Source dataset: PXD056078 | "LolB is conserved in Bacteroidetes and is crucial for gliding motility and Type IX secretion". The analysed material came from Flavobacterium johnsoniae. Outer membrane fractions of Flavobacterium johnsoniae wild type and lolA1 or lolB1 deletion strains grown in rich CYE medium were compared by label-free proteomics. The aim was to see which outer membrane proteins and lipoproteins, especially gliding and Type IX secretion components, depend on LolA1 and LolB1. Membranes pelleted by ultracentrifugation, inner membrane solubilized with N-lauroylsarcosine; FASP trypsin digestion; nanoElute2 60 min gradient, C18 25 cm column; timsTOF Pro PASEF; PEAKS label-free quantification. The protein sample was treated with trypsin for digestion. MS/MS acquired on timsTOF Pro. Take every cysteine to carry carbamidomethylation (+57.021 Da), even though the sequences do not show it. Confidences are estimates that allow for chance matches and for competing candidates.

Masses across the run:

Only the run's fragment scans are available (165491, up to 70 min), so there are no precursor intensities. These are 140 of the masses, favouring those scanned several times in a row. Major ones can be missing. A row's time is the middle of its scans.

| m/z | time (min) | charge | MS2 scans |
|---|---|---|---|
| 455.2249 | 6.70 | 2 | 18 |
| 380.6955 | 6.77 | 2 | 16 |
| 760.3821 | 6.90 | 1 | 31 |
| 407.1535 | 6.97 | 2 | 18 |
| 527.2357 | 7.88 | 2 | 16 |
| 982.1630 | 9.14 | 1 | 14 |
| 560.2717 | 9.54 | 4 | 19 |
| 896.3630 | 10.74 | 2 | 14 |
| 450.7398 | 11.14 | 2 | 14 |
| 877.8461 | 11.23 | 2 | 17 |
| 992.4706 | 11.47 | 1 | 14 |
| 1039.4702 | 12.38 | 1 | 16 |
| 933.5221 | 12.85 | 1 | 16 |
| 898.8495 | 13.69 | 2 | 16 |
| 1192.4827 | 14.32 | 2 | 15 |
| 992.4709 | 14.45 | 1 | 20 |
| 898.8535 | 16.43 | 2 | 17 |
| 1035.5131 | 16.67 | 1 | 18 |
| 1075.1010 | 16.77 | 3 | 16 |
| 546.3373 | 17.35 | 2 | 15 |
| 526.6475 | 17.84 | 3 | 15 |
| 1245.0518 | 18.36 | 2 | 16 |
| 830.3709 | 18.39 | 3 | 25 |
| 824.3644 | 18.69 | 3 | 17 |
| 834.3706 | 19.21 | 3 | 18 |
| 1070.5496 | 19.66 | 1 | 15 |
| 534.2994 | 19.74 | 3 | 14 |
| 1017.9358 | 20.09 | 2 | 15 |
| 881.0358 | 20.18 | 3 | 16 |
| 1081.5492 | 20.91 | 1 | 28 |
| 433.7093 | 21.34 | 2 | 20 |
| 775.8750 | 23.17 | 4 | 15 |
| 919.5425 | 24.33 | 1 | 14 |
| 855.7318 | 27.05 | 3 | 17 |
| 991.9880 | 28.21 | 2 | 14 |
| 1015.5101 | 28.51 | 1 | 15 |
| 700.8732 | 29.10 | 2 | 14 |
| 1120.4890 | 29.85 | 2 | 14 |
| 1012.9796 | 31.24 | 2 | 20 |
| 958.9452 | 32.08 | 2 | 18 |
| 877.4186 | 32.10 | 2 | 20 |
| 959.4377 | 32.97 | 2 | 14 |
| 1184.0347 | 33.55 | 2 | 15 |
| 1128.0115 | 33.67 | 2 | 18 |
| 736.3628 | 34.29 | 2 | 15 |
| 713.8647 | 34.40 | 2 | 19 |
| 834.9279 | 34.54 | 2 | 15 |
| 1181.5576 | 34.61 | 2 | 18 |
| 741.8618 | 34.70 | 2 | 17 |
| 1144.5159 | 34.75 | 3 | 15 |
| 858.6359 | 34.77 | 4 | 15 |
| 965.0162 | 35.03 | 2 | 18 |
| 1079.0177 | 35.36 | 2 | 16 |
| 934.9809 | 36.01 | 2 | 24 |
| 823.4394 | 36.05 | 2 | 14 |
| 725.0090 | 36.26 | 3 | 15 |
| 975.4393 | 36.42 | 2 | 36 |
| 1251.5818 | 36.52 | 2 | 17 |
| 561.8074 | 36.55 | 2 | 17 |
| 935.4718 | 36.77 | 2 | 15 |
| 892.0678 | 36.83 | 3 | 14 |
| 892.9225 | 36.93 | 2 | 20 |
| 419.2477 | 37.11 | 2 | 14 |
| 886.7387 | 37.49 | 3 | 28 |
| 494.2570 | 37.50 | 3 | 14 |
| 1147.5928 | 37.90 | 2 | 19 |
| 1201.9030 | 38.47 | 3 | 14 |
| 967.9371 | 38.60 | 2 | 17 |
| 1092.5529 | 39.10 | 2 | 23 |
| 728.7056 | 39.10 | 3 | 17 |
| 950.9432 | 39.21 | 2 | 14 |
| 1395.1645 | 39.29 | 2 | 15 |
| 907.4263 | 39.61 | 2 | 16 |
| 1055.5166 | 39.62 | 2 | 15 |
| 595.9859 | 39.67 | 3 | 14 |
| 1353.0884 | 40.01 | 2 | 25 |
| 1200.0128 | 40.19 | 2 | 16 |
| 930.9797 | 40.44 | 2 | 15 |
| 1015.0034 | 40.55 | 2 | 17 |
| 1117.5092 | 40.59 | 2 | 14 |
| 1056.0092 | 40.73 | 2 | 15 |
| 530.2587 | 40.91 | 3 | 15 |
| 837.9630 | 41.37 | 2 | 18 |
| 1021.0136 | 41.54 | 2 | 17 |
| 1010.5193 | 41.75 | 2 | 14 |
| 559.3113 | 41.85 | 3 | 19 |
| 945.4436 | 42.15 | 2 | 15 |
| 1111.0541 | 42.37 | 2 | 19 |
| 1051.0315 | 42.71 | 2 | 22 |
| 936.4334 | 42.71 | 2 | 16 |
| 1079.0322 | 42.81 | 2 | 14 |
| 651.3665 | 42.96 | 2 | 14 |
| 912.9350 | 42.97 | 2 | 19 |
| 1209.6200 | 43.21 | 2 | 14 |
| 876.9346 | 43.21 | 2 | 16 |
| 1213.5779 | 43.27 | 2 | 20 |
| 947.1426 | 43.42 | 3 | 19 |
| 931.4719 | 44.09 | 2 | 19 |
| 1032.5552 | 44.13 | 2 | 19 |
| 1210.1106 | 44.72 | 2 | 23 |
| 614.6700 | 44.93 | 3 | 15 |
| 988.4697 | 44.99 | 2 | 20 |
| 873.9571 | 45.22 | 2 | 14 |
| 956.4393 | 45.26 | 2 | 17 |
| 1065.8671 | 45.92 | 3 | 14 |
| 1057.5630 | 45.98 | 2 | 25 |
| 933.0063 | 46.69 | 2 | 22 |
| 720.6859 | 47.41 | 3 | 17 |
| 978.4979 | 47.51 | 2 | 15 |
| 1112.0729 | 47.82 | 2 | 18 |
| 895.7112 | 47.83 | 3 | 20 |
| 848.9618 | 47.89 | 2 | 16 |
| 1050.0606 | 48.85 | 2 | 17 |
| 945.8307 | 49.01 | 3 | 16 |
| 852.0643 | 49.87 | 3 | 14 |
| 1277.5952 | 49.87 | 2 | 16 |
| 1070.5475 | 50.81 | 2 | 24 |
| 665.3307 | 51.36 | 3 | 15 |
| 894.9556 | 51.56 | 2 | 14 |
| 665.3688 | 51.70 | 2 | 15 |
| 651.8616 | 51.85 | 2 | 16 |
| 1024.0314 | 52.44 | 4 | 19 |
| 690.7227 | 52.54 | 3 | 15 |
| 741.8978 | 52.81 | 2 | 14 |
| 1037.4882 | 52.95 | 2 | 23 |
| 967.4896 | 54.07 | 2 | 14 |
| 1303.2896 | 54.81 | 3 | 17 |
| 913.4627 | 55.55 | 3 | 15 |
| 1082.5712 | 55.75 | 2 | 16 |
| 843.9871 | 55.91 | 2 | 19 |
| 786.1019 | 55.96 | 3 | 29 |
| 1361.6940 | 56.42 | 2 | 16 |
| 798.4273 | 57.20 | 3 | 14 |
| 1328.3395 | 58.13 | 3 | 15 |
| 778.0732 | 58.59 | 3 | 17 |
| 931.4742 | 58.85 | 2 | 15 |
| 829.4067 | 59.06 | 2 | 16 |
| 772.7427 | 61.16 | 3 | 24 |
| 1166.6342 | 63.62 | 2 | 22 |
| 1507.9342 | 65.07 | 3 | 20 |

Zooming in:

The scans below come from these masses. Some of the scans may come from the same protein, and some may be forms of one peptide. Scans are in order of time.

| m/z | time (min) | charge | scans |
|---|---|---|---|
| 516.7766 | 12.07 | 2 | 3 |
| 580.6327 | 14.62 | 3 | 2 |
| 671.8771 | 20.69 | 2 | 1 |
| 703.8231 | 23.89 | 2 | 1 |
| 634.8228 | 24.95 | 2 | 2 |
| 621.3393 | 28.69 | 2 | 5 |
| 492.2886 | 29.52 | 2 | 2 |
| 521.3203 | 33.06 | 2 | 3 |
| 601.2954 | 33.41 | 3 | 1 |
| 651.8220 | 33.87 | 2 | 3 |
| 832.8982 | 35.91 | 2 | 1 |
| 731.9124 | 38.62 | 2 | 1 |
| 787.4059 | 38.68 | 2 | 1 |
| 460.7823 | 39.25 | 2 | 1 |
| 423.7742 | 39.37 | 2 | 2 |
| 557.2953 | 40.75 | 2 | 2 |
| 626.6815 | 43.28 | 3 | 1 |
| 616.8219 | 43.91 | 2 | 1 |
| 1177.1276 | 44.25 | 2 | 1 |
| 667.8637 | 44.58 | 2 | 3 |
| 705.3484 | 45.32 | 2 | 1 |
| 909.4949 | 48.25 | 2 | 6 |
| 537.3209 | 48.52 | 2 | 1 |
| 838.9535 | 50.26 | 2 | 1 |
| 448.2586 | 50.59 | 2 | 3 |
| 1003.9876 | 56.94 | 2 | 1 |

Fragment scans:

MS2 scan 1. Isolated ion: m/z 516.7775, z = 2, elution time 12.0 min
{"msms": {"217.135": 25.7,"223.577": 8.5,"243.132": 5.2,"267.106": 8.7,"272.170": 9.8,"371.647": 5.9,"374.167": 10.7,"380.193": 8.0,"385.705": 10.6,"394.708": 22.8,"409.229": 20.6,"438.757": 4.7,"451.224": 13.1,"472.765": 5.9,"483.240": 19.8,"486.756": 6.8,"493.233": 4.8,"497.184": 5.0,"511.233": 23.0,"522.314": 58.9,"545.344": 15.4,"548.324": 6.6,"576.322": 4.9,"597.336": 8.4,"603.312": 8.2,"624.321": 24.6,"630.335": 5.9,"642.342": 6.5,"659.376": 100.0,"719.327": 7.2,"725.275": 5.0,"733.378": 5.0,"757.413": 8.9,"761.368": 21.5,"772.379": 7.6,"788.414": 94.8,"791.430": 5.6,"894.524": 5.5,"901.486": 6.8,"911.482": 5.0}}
Candidates, best first:
* MIEHLHPR 99%
Peak identities:
217.135	a2
243.132	internal IE
267.106	internal EH
272.170	y2
374.167	b3
380.193	internal IEH
385.705	y6-H2O^2
394.708	y6^2
409.229	y3
483.240	a4
511.233	b4
522.314	y4
624.321	b5
642.342	y5-NH3
659.376	y5
733.378	a6
761.368	b6
788.414	y6
901.486	y7

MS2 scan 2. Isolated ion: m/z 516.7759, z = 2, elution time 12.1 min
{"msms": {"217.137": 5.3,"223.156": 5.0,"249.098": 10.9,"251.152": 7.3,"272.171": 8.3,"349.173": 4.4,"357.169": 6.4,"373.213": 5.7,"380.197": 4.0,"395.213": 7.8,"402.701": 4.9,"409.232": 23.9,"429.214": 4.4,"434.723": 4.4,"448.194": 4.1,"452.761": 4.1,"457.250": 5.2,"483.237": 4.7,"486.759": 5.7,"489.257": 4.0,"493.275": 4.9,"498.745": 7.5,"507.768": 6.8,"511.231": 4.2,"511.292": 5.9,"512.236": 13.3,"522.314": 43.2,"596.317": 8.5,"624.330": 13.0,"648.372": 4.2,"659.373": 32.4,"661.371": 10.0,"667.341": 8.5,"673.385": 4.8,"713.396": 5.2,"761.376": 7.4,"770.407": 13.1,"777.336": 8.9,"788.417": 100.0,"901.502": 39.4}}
The same precursor as scan 1 and at about the same time. Shared peaks include that scan's b4, b6, y2, y3, y4, y5, y6 and y7.
Candidates, best first:
* MIEHLHPR 99%
Peak identities:
217.137	a2
223.156	internal HL-CO
251.152	internal HL
272.171	y2
409.232	y3
483.237	a4
493.275	internal IEHL
507.768	precursor-H2O^2
511.231	b4
522.314	y4
659.373	y5
761.376	b6
770.407	y6-H2O
788.417	y6
901.502	y7

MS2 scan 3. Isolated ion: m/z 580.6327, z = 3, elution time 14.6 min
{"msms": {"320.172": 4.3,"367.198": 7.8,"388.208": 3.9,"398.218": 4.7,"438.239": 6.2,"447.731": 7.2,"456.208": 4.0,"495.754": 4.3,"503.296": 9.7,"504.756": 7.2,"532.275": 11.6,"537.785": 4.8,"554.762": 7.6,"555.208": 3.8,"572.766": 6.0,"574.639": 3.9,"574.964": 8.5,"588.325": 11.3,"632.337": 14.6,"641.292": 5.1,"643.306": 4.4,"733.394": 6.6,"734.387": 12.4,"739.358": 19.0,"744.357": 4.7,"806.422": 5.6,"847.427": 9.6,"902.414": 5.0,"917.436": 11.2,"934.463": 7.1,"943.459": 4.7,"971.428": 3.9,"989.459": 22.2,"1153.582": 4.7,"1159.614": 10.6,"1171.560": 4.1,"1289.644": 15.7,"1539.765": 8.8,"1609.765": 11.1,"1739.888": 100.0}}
Candidates, best first:
* LSHIHFASNTEAEKR 99%
Peak identities:
320.172	b3-H2O
367.198	y6^2
388.208	internal HIH
398.218	internal IHF
503.296	y4
574.639	precursor-H2O^3
574.964	precursor-NH3^3
588.325	b5
632.337	y5
733.394	y6
806.422	b7
847.427	y7
917.436	y8-NH3
934.463	y8
1289.644	y11
1539.765	y13
1609.765	y14-NH3
1739.888	precursor

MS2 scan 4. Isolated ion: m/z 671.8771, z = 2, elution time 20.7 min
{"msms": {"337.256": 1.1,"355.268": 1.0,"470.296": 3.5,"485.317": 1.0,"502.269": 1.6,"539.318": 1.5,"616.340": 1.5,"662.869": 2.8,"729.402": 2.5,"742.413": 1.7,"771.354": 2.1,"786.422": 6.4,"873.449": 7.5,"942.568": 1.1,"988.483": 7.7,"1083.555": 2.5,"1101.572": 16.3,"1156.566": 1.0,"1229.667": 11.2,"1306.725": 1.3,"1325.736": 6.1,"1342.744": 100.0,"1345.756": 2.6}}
Candidates, best first:
* LKLDSGGAVVNNR 99%
Peak identities:
337.256	b3-H2O
355.268	b3
470.296	b4
502.269	y4
539.318	b5-H2O
662.869	precursor-H2O^2
729.402	y7
742.413	b8
786.422	y8
873.449	y9
988.483	y10
1083.555	y11-H2O
1101.572	y11
1229.667	y12
1342.744	precursor

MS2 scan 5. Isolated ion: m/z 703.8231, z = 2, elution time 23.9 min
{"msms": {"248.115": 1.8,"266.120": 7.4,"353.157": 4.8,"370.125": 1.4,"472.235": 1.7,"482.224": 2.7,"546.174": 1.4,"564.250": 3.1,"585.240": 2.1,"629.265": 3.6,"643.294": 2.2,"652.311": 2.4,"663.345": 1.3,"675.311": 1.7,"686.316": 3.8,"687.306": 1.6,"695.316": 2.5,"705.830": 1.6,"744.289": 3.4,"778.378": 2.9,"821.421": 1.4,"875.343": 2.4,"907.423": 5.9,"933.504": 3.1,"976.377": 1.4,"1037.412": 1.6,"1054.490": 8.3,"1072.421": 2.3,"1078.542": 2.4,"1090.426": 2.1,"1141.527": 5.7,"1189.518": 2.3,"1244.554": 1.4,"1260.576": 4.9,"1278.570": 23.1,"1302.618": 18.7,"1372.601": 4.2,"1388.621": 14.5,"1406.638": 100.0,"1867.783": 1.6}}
Candidates, best first:
* GAHSFEDMTNVAK 99%
Peak identities:
248.115	b3-H2O
266.120	b3
353.157	b4
482.224	b5-H2O
629.265	b6
663.345	y6
675.311	y12^2
695.316	precursor-NH3^2
744.289	b7
778.378	y7
875.343	b8
907.423	y8
976.377	b9
1054.490	y9
1072.421	b10-H2O
1090.426	b10
1141.527	y10
1189.518	b11
1260.576	y11-H2O
1278.570	y11
1406.638	precursor

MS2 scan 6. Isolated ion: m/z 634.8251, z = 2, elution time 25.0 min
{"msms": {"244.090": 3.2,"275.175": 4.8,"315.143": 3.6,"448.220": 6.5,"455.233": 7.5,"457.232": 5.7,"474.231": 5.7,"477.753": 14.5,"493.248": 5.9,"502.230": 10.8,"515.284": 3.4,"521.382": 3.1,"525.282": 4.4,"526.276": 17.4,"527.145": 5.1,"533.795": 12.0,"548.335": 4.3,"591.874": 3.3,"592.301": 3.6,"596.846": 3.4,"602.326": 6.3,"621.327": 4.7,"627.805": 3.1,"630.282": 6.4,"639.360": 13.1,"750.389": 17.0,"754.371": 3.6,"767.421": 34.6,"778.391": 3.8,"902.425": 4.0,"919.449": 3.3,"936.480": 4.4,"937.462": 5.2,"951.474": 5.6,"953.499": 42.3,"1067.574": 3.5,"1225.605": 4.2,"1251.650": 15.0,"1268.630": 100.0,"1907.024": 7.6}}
Candidates, best first:
* SDIWQLNHQK 99%
Peak identities:
275.175	y2
502.230	b4
525.282	y8-NH3^2
526.276	y4
533.795	y8^2
639.360	y5
750.389	y6-NH3
767.421	y6
936.480	y7-NH3
953.499	y7

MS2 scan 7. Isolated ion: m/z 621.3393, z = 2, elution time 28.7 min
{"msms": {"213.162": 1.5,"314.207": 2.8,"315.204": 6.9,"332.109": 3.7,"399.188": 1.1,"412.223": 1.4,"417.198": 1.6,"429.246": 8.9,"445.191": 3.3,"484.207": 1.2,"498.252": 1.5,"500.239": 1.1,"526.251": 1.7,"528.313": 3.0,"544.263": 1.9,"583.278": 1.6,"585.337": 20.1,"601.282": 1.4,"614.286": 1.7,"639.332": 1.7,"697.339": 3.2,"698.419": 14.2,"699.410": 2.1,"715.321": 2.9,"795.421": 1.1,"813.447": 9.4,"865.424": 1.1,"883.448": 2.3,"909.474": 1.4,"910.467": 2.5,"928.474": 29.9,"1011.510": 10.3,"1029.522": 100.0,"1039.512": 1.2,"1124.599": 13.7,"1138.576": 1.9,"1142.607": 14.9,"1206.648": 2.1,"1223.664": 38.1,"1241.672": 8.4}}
Candidates, best first:
* VESLDLFYKK 90%
Peak identities:
445.191	internal ESLD
526.251	b5-H2O
544.263	b5
585.337	y4
639.332	b6-H2O
698.419	y5
813.447	y6
1124.599	y9-H2O
1142.607	y9
1241.672	precursor
Probably co-isolated: VLTNDLGVNPAK, 2+, precursor 620.85. Ions: b3 314.207, y3 315.204, y4 429.246, y5 528.313

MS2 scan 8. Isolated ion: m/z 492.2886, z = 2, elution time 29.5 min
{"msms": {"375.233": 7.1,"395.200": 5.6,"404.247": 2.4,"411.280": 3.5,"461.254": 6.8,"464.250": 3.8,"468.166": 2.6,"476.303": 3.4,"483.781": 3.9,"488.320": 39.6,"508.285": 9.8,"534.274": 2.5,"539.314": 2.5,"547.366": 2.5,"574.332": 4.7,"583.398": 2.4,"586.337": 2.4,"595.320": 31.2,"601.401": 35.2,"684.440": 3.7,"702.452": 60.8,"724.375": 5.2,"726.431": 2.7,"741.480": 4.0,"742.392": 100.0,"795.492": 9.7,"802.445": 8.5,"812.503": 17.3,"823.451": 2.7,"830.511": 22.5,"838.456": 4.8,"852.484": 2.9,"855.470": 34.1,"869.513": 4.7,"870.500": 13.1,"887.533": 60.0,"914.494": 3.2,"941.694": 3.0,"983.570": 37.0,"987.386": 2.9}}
Candidates, best first:
* KLFSIYGR 99%
Peak identities:
395.200	y3
483.781	precursor-NH3^2
508.285	y4
595.320	y5
724.375	y6-H2O
742.392	y6
838.456	y7-NH3
855.470	y7
983.570	precursor

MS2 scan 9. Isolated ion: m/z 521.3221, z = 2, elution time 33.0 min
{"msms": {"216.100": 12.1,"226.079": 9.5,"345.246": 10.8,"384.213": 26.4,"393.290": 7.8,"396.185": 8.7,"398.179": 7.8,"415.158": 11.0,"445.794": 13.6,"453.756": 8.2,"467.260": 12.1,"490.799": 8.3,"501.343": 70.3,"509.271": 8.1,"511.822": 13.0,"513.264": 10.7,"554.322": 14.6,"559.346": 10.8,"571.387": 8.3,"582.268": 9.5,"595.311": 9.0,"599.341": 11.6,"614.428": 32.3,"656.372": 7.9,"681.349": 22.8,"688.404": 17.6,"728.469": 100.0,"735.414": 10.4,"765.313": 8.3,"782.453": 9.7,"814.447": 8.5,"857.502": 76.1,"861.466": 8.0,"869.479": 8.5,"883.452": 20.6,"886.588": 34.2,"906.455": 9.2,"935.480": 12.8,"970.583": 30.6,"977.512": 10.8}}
Candidates, best first:
* ALENIGVVVK 99%
Peak identities:
345.246	y3
501.343	y5
614.428	y6
728.469	y7
857.502	y8
970.583	y9

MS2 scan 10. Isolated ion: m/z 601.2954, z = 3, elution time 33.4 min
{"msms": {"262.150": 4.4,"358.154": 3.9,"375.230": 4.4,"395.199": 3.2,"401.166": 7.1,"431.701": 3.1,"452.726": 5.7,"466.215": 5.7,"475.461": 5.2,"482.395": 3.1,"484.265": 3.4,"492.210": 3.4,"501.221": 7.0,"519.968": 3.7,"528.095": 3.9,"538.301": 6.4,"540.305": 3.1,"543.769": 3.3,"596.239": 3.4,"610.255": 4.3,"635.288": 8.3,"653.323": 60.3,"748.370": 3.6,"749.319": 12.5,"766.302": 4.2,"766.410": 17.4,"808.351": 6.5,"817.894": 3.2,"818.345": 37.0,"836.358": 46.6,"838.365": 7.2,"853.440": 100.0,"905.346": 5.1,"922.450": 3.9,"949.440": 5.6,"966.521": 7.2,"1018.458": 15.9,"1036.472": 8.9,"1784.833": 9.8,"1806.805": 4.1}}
Candidates, best first:
* GREYENSISIDYLSR 99%
Peak identities:
262.150	y2
375.230	y3
466.215	b8-H2O^2
538.301	y4
635.288	b5
653.323	y5
749.319	b6
766.410	y6
818.345	b7-H2O
836.358	b7
853.440	y7
949.440	b8
966.521	y8
1018.458	b9-H2O
1036.472	b9

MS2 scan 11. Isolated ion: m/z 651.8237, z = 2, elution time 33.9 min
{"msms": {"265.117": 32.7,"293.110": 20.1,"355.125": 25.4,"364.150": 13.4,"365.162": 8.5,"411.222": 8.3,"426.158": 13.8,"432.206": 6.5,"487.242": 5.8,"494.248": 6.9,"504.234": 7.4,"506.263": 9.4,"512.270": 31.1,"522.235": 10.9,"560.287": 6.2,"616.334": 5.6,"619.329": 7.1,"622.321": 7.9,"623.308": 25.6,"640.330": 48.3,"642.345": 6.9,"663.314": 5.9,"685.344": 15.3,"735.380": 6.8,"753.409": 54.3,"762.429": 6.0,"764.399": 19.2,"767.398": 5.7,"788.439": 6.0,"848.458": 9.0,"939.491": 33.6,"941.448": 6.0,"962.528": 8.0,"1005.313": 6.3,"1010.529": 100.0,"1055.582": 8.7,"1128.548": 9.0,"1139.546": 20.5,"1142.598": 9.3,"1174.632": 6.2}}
Candidates, best first:
* YEAWIQTYTK 99%
Peak identities:
265.117	a2
293.110	b2
364.150	b3
411.222	y3
506.263	internal IQTY
512.270	y4
622.321	y5-H2O
623.308	y5-NH3
640.330	y5
663.314	b5
753.409	y6
939.491	y7
1010.529	y8

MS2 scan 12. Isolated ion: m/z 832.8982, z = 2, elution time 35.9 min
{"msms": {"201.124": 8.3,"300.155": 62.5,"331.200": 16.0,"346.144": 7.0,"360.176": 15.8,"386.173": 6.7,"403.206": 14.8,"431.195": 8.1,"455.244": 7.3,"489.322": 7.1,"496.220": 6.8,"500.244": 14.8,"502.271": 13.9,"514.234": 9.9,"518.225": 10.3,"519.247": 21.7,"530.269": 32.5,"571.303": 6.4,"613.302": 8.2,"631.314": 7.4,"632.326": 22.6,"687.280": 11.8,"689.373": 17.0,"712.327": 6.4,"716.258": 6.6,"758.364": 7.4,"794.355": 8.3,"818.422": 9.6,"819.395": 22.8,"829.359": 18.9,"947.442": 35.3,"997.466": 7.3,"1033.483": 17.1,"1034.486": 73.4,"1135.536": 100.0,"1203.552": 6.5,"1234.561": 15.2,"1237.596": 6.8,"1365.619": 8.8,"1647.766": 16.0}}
Candidates, best first:
* AIDMVTSEEGLGMSPK 99%
Peak identities:
201.124	internal VT
300.155	b3
331.200	y3
346.144	internal DMV
431.195	b4
502.271	a5
530.269	b5
613.302	b6-H2O
631.314	b6
689.373	y7
818.422	y8
947.442	y9
1034.486	y10
1135.536	y11
1203.552	b12
1365.619	y13

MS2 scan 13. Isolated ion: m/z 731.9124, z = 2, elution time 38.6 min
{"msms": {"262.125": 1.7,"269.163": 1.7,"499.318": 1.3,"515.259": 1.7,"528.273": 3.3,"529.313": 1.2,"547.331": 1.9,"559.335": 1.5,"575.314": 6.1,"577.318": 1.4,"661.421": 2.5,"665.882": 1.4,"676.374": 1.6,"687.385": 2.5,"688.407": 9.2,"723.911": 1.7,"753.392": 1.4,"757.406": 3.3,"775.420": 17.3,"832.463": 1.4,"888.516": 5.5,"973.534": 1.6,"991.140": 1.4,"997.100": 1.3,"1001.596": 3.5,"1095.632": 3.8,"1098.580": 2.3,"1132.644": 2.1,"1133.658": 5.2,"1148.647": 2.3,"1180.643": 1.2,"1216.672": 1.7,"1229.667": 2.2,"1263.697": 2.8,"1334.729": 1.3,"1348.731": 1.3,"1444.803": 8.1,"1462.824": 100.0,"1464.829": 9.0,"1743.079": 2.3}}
Candidates, best first:
* KADFLLPTSLETK 99%
Peak identities:
575.314	b5
577.318	y5
688.407	b6
757.406	y7-H2O
775.420	y7
888.516	y8
973.534	b9
1001.596	y9
1148.647	y10
1263.697	y11
1334.729	y12
1462.824	precursor

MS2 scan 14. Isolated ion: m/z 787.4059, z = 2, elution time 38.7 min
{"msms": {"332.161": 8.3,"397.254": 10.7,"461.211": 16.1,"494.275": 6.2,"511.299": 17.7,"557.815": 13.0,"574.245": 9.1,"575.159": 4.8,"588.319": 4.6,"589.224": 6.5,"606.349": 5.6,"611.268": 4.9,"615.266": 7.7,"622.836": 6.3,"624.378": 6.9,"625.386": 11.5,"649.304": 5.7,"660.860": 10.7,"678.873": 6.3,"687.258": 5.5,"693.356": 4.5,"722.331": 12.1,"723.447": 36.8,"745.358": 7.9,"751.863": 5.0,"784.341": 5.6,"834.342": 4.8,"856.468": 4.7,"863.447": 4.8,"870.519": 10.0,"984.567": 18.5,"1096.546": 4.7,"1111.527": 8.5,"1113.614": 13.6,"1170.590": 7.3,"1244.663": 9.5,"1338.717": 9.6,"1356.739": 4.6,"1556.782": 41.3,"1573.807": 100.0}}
Candidates, best first:
* SMLEENFVINHIK 99%
Peak identities:
332.161	b3
397.254	y3
461.211	b4
494.275	y4-NH3
511.299	y4
624.378	y5
649.304	b11-NH3^2
687.258	b6-NH3
723.447	y6
834.342	b7-NH3
870.519	y7
984.567	y8
1113.614	y9
1338.717	y11-NH3
1573.807	precursor

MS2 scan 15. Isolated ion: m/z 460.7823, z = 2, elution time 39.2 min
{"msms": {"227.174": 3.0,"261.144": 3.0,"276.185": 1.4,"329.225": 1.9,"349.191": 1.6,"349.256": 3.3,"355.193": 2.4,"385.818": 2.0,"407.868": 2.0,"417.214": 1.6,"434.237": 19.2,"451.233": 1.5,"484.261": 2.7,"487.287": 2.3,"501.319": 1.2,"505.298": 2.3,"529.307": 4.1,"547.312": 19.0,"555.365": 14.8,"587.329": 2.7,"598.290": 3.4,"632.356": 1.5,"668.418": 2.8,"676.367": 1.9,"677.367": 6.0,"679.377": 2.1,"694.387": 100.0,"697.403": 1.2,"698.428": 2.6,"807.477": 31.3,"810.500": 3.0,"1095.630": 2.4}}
Candidates, best first:
* ILFLTGTR 99%
Peak identities:
227.174	b2
417.214	y4-NH3
434.237	y4
529.307	y5-H2O
547.312	y5
676.367	y6-H2O
677.367	y6-NH3
694.387	y6
807.477	y7

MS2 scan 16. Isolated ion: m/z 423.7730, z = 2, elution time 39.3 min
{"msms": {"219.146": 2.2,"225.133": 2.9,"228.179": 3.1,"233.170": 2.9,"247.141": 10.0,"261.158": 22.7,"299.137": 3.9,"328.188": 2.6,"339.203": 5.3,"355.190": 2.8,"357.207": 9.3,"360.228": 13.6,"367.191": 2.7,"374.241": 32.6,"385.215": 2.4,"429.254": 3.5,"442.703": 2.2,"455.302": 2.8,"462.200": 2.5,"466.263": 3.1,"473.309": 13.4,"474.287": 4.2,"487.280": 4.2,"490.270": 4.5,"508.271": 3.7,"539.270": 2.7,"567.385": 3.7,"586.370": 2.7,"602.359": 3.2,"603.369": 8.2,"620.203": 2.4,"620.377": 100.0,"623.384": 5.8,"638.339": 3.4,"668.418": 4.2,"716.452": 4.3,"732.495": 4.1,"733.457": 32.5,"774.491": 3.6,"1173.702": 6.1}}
Candidates, best first:
* ILFVLNK 99%
Peak identities:
219.146	internal FV-CO
247.141	internal FV
261.158	y2
357.207	y3-NH3
360.228	internal LFV
374.241	b3
455.302	b4-H2O
473.309	b4
620.377	y5
733.457	y6

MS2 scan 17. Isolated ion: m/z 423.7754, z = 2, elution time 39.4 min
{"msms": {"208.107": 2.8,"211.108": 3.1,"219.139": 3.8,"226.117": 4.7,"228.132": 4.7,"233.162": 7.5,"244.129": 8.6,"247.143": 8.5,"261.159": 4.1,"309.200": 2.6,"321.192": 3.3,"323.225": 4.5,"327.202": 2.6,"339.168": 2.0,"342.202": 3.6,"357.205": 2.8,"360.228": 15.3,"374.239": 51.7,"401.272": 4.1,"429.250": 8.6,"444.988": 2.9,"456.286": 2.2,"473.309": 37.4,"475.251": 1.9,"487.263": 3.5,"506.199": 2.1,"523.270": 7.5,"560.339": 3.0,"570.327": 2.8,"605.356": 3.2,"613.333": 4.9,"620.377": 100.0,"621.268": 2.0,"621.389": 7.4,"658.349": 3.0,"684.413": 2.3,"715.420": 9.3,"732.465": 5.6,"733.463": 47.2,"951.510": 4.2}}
The same precursor as scan 16 and at about the same time. Recurring here: that scan's b3, b4, y2, y5 and y6.
Candidates, best first:
* ILFVLNK 99%
Peak identities:
244.129	y2-NH3
247.143	internal FV
261.159	y2
327.202	internal VLN
360.228	internal LFV
374.239	b3
456.286	y4-NH3
473.309	b4
620.377	y5
733.463	y6

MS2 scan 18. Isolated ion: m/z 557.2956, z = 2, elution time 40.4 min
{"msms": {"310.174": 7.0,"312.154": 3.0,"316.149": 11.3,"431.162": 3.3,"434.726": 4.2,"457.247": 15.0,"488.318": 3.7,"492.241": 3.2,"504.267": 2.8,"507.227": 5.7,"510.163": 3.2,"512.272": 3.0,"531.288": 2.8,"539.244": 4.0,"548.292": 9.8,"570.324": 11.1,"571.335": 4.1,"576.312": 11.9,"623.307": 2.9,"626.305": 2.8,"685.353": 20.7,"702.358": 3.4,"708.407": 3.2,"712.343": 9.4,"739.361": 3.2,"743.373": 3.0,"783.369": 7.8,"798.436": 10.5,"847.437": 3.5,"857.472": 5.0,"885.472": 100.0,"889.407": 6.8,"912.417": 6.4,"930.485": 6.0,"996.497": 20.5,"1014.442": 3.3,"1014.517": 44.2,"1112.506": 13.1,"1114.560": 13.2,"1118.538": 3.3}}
Against scan 7, the neutral mass is about 128.09 Da lighter. Moved by the same mass: scan 7's y4 to 457.247 (y3 here), y5 to 570.324 (y4 here), y6 to 685.353 (y5 here), y9 to 1014.517 (y8 here).
Candidates, best first:
* VESLDLFYK 99%
Peak identities:
310.174	y2
316.149	b3
434.726	y7-NH3^2
457.247	y3
539.244	internal DLFY
548.292	precursor-H2O^2
570.324	y4
685.353	y5
798.436	y6
885.472	y7
996.497	y8-H2O
1014.517	y8

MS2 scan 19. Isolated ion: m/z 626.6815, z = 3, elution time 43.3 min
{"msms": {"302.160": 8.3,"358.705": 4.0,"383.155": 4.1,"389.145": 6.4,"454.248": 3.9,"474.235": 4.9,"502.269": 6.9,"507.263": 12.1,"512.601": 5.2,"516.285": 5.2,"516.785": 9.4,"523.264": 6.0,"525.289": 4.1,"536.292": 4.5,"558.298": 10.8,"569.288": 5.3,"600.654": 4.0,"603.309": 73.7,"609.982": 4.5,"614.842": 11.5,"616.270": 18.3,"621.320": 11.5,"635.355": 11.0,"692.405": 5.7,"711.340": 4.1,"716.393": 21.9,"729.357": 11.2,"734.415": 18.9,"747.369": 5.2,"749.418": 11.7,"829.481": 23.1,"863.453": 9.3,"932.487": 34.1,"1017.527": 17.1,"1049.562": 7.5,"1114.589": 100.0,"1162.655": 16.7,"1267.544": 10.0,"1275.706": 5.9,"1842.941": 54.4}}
Candidates, best first:
* LHDGLVVESVLIPTETR 90%
Peak identities:
302.160	y5^2
358.705	y6^2
516.285	b10-H2O^2
525.289	b10^2
536.292	b5
603.309	y5
635.355	b6
716.393	y6
734.415	b7
829.481	y7
863.453	b8
932.487	b9-H2O
1049.562	b10
1162.655	b11
1275.706	b12

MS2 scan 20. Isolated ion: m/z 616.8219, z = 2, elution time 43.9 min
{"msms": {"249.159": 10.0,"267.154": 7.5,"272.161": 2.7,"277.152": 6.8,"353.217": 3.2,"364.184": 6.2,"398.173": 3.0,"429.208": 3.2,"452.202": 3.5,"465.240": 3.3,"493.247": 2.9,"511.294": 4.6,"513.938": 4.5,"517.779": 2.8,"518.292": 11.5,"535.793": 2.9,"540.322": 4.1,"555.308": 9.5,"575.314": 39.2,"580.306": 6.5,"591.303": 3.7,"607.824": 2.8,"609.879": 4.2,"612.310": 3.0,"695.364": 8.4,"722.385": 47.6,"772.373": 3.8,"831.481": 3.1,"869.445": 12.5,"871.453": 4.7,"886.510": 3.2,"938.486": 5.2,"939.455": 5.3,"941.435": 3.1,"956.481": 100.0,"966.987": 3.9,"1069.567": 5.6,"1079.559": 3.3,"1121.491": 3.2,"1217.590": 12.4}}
Candidates, best first:
* YLSFFGGISNK 99%
Peak identities:
249.159	a2
277.152	b2
364.184	b3
493.247	b4-H2O
518.292	y5
575.314	y6
607.824	precursor-H2O^2
722.385	y7
772.373	b7
869.445	y8
938.486	y9-H2O
939.455	y9-NH3
956.481	y9
1069.567	y10

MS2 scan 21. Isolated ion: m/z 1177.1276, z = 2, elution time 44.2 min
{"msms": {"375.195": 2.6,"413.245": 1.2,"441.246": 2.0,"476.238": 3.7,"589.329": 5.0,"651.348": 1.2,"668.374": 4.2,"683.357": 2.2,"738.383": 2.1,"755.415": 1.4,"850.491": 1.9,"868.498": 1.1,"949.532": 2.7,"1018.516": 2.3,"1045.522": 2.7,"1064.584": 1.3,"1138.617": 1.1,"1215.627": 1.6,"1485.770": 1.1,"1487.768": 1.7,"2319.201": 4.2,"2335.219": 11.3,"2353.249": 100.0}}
Candidates, best first:
* VQNVNLSIVGNGLNDNIITNNK 90%
Peak identities:
375.195	y3
441.246	b4
476.238	y4
589.329	y5
651.348	b6-NH3
668.374	b6
738.383	b7-NH3
755.415	b7
850.491	b8-H2O
868.498	b8
949.532	b9-H2O
1045.522	y9
1138.617	b11
1215.627	y11
1485.770	y14
2353.249	precursor

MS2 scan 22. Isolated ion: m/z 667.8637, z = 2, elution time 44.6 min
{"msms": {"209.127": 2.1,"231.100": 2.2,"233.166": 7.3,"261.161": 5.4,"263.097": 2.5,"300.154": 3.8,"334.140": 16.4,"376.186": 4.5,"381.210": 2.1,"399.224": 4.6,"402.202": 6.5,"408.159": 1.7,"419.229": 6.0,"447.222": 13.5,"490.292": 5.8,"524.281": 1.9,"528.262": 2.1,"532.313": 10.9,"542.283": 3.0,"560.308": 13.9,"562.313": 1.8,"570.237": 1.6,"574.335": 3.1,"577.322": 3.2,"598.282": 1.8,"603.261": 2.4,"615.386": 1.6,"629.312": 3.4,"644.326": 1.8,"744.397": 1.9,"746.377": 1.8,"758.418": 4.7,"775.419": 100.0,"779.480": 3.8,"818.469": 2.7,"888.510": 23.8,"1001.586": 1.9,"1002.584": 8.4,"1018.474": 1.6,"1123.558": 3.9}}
Against scan 13, the neutral mass is about 128.10 Da lighter. Shared peaks include that scan's y5, y7, y8 and y9. Moved by the same mass: that scan's b5 to 447.222 (b4 here), b6 to 560.308 (b5 here).
Candidates, best first:
* ADFLLPTSLETK 90%
Peak identities:
231.100	internal ET
233.166	internal FL-CO
261.161	internal FL
334.140	b3
376.186	internal DFL
399.224	internal LPTS
419.229	a4
447.222	b4
490.292	y4
532.313	a5
560.308	b5
577.322	y5
629.312	internal PTSLET
758.418	b7
775.419	y7
888.510	y8
1001.586	y9

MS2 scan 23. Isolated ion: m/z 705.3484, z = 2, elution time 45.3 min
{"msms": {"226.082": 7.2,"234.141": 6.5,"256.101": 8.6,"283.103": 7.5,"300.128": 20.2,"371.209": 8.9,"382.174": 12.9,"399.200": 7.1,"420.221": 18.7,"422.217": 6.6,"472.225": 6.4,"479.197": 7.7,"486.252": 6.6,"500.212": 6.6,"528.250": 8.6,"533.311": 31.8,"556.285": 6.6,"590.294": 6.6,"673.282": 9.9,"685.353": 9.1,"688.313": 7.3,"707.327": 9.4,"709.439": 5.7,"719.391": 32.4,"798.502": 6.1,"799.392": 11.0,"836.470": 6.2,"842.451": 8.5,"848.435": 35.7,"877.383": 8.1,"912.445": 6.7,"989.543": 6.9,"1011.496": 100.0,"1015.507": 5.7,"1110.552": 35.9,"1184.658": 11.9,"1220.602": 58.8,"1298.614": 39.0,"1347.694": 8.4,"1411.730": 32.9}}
Candidates, best first:
* GNQVYEWLWSK 99%
Peak identities:
234.141	y2
283.103	b3-NH3
300.128	b3
382.174	b4-NH3
399.200	b4
420.221	y3
486.252	internal WLW
533.311	y4
673.282	b6-H2O
719.391	y5
848.435	y6
877.383	b7
1011.496	y7
1110.552	y8
1220.602	y9-H2O

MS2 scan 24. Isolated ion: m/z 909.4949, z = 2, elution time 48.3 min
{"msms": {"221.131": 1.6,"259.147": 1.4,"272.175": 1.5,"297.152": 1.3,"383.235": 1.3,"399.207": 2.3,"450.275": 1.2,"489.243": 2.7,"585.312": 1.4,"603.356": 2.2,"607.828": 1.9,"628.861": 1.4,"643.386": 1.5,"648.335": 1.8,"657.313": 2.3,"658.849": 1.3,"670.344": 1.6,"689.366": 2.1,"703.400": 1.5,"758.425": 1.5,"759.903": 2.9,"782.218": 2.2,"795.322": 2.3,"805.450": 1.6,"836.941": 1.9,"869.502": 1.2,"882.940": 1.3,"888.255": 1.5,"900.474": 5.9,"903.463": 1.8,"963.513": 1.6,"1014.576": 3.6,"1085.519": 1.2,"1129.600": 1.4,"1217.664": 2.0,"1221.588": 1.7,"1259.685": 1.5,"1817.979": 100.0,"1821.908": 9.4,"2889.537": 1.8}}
Candidates, best first:
* NIFNLSINAQSLEVQK 60%
* something unlisted 40%
Peak identities:
489.243	b4
585.312	b5-NH3
689.366	b6
703.400	y6
900.474	precursor-H2O^2
1129.600	y10
1817.979	precursor

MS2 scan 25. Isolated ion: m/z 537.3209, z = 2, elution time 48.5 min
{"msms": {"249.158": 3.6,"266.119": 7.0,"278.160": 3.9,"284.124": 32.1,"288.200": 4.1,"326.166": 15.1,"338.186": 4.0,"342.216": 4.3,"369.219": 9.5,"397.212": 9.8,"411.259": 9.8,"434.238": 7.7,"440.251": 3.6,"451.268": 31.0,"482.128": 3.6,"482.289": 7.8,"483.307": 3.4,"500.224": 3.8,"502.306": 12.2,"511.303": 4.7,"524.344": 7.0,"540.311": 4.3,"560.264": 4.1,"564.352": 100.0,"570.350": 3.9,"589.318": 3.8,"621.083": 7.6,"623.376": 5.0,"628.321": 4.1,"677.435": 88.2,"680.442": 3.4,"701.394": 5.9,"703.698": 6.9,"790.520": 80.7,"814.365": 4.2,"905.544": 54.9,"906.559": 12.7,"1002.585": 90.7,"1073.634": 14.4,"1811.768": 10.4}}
Candidates, best first:
* APDLLIYLR 99%
Peak identities:
284.124	b3
288.200	y2
397.212	b4
434.238	y3-NH3
451.268	y3
564.352	y4
623.376	b6
677.435	y5
790.520	y6
905.544	y7
1002.585	y8
1073.634	precursor

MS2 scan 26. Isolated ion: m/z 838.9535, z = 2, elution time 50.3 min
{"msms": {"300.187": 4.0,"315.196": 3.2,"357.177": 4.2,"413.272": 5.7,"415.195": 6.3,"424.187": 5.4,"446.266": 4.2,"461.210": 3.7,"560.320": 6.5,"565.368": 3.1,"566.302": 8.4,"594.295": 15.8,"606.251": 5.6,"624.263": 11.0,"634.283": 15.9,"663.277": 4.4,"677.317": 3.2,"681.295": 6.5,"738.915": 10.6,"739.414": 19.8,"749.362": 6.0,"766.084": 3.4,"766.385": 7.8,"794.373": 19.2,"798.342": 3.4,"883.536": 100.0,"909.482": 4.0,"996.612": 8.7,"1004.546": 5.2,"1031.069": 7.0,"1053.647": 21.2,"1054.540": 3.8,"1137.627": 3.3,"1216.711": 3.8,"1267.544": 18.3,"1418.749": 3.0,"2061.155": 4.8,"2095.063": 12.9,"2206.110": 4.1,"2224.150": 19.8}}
Candidates, best first:
* EAPYYGIPIINIGTR 99%
Peak identities:
424.187	internal PYY
446.266	y4
461.210	b4
560.320	y5
594.295	internal PYYGI
606.251	b5-H2O
624.263	b5
663.277	b6-H2O
681.295	b6
738.915	y13^2
794.373	b7
883.536	y8
996.612	y9
1053.647	y10
1216.711	y11

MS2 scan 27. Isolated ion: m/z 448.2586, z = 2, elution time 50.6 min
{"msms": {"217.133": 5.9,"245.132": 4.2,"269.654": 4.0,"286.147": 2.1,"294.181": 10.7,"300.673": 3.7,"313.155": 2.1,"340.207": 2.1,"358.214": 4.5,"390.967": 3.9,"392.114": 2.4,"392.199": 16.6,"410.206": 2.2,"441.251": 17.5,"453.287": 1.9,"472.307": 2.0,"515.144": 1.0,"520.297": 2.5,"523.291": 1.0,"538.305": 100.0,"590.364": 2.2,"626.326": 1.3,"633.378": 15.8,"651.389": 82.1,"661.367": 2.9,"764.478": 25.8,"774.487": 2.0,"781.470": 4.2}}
Candidates, best first:
* MILPFFK 99%
Peak identities:
217.133	a2
245.132	b2
269.654	y4^2
294.181	y2
340.207	b3-H2O
358.214	b3
392.199	internal PFF
441.251	y3
538.305	y4
651.389	y5
764.478	y6

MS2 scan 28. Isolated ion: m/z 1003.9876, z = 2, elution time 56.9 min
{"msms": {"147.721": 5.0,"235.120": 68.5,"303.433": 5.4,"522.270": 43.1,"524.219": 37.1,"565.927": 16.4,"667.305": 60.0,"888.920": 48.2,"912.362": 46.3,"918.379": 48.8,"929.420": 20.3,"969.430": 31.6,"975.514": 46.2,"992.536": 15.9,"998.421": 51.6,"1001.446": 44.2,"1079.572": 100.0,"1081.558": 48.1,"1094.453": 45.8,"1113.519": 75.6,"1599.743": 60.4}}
Candidates, best first:
* NFFLENYSNEAITGLFK 60%
* something unlisted 40%
Peak identities:
522.270	b4
975.514	y9-NH3
992.536	y9
998.421	b8-NH3
1079.572	y10

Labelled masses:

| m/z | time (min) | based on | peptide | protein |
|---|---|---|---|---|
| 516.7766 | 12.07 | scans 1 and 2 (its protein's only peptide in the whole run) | MIEHLHPR | DUF4271 domain-containing protein (A0A1J7BXP1) (rests on one peptide) |
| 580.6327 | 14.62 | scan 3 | LSHIHFASNTEAEKR | UDP-N-acetylglucosamine 2-epimerase (A5FN73) |
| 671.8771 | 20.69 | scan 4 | LKLDSGGAVVNNR | Uncharacterized protein (A5FN39) |
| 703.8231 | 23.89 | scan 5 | GAHSFEDMTNVAK | rlmN |
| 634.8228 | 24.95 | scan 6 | SDIWQLNHQK | UDP-N-acetylglucosamine 2-epimerase (A5FN73) |
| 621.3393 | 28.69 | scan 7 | VESLDLFYKK | Uncharacterized protein (A5FN39) |
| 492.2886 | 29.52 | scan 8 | KLFSIYGR | Uncharacterized protein (A5FN39) |
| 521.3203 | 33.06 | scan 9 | ALENIGVVVK | rlmN |
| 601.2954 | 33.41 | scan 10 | GREYENSISIDYLSR | Deoxyadenosine/deoxycytidine kinase (A0A1M6QWI6) |
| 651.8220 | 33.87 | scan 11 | YEAWIQTYTK | Deoxyadenosine/deoxycytidine kinase (A0A1M6QWI6) |
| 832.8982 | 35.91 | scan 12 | AIDMVTSEEGLGMSPK | rlmN |
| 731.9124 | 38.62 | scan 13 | KADFLLPTSLETK | Uncharacterized protein (A5FN39) |
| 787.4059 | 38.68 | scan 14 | SMLEENFVINHIK | rlmN |
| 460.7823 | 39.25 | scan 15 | ILFLTGTR | UDP-N-acetylglucosamine 2-epimerase (A5FN73) |
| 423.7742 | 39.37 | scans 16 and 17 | ILFVLNK | Uncharacterized protein (A5FN39) |
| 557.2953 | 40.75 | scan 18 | VESLDLFYK | Uncharacterized protein (A5FN39) |
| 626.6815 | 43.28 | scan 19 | LHDGLVVESVLIPTETR | rlmN |
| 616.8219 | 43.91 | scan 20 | YLSFFGGISNK | Uncharacterized protein (A5FN39) |
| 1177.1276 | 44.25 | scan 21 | VQNVNLSIVGNGLNDNIITNNK | Uncharacterized protein (A5FN39) |
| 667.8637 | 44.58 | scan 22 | ADFLLPTSLETK | Uncharacterized protein (A5FN39) |
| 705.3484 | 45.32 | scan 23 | GNQVYEWLWSK | rlmN |
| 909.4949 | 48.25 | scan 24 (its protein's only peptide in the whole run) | NIFNLSINAQSLEVQK (uncertain) | Fucose permease (A0A1M5NIW4), if the peptide is right (rests on one peptide) |
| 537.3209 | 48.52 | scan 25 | APDLLIYLR | Deoxyadenosine/deoxycytidine kinase (A0A1M6QWI6) |
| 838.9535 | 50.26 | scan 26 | EAPYYGIPIINIGTR | UDP-N-acetylglucosamine 2-epimerase (A5FN73) |
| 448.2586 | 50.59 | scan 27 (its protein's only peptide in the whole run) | MILPFFK | Fucose permease (A0A1M5NIW4) (rests on one peptide) |
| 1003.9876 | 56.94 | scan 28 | NFFLENYSNEAITGLFK (uncertain) | Uncharacterized protein (A5FN39), if the peptide is right |

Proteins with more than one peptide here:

- Scans 3, 6, 15 and 26: 4 peptides of UDP-N-acetylglucosamine 2-epimerase (Fjoh_0304, A5FN73). These scans cover residues 4-11, 141-155, 290-304 and 359-368 of its 373 residues.
- Scans 4, 7, 8, 13, 16, 17, 18, 20, 21 and 22: 9 peptides of Uncharacterized protein (Fjoh_0344, A5FN39). These scans cover residues 3-22, 55-65, 160-180, 225-246 and 254-263 of its 370 residues. Scan 28 may belong here too.
- Scans 5, 9, 12, 14, 19 and 23: 6 peptides of Probable dual-specificity RNA methyltransferase RlmN (rlmN, A5FJ06). These scans cover residues 30-53, 57-69, 87-103, 177-192 and 317-326 of its 349 residues.
- Scans 10, 11 and 25: 3 peptides of Deoxyadenosine/deoxycytidine kinase (SAMN05444388_101460, A0A1M6QWI6). These scans cover residues 119-127, 141-155 and 160-169 of its 204 residues.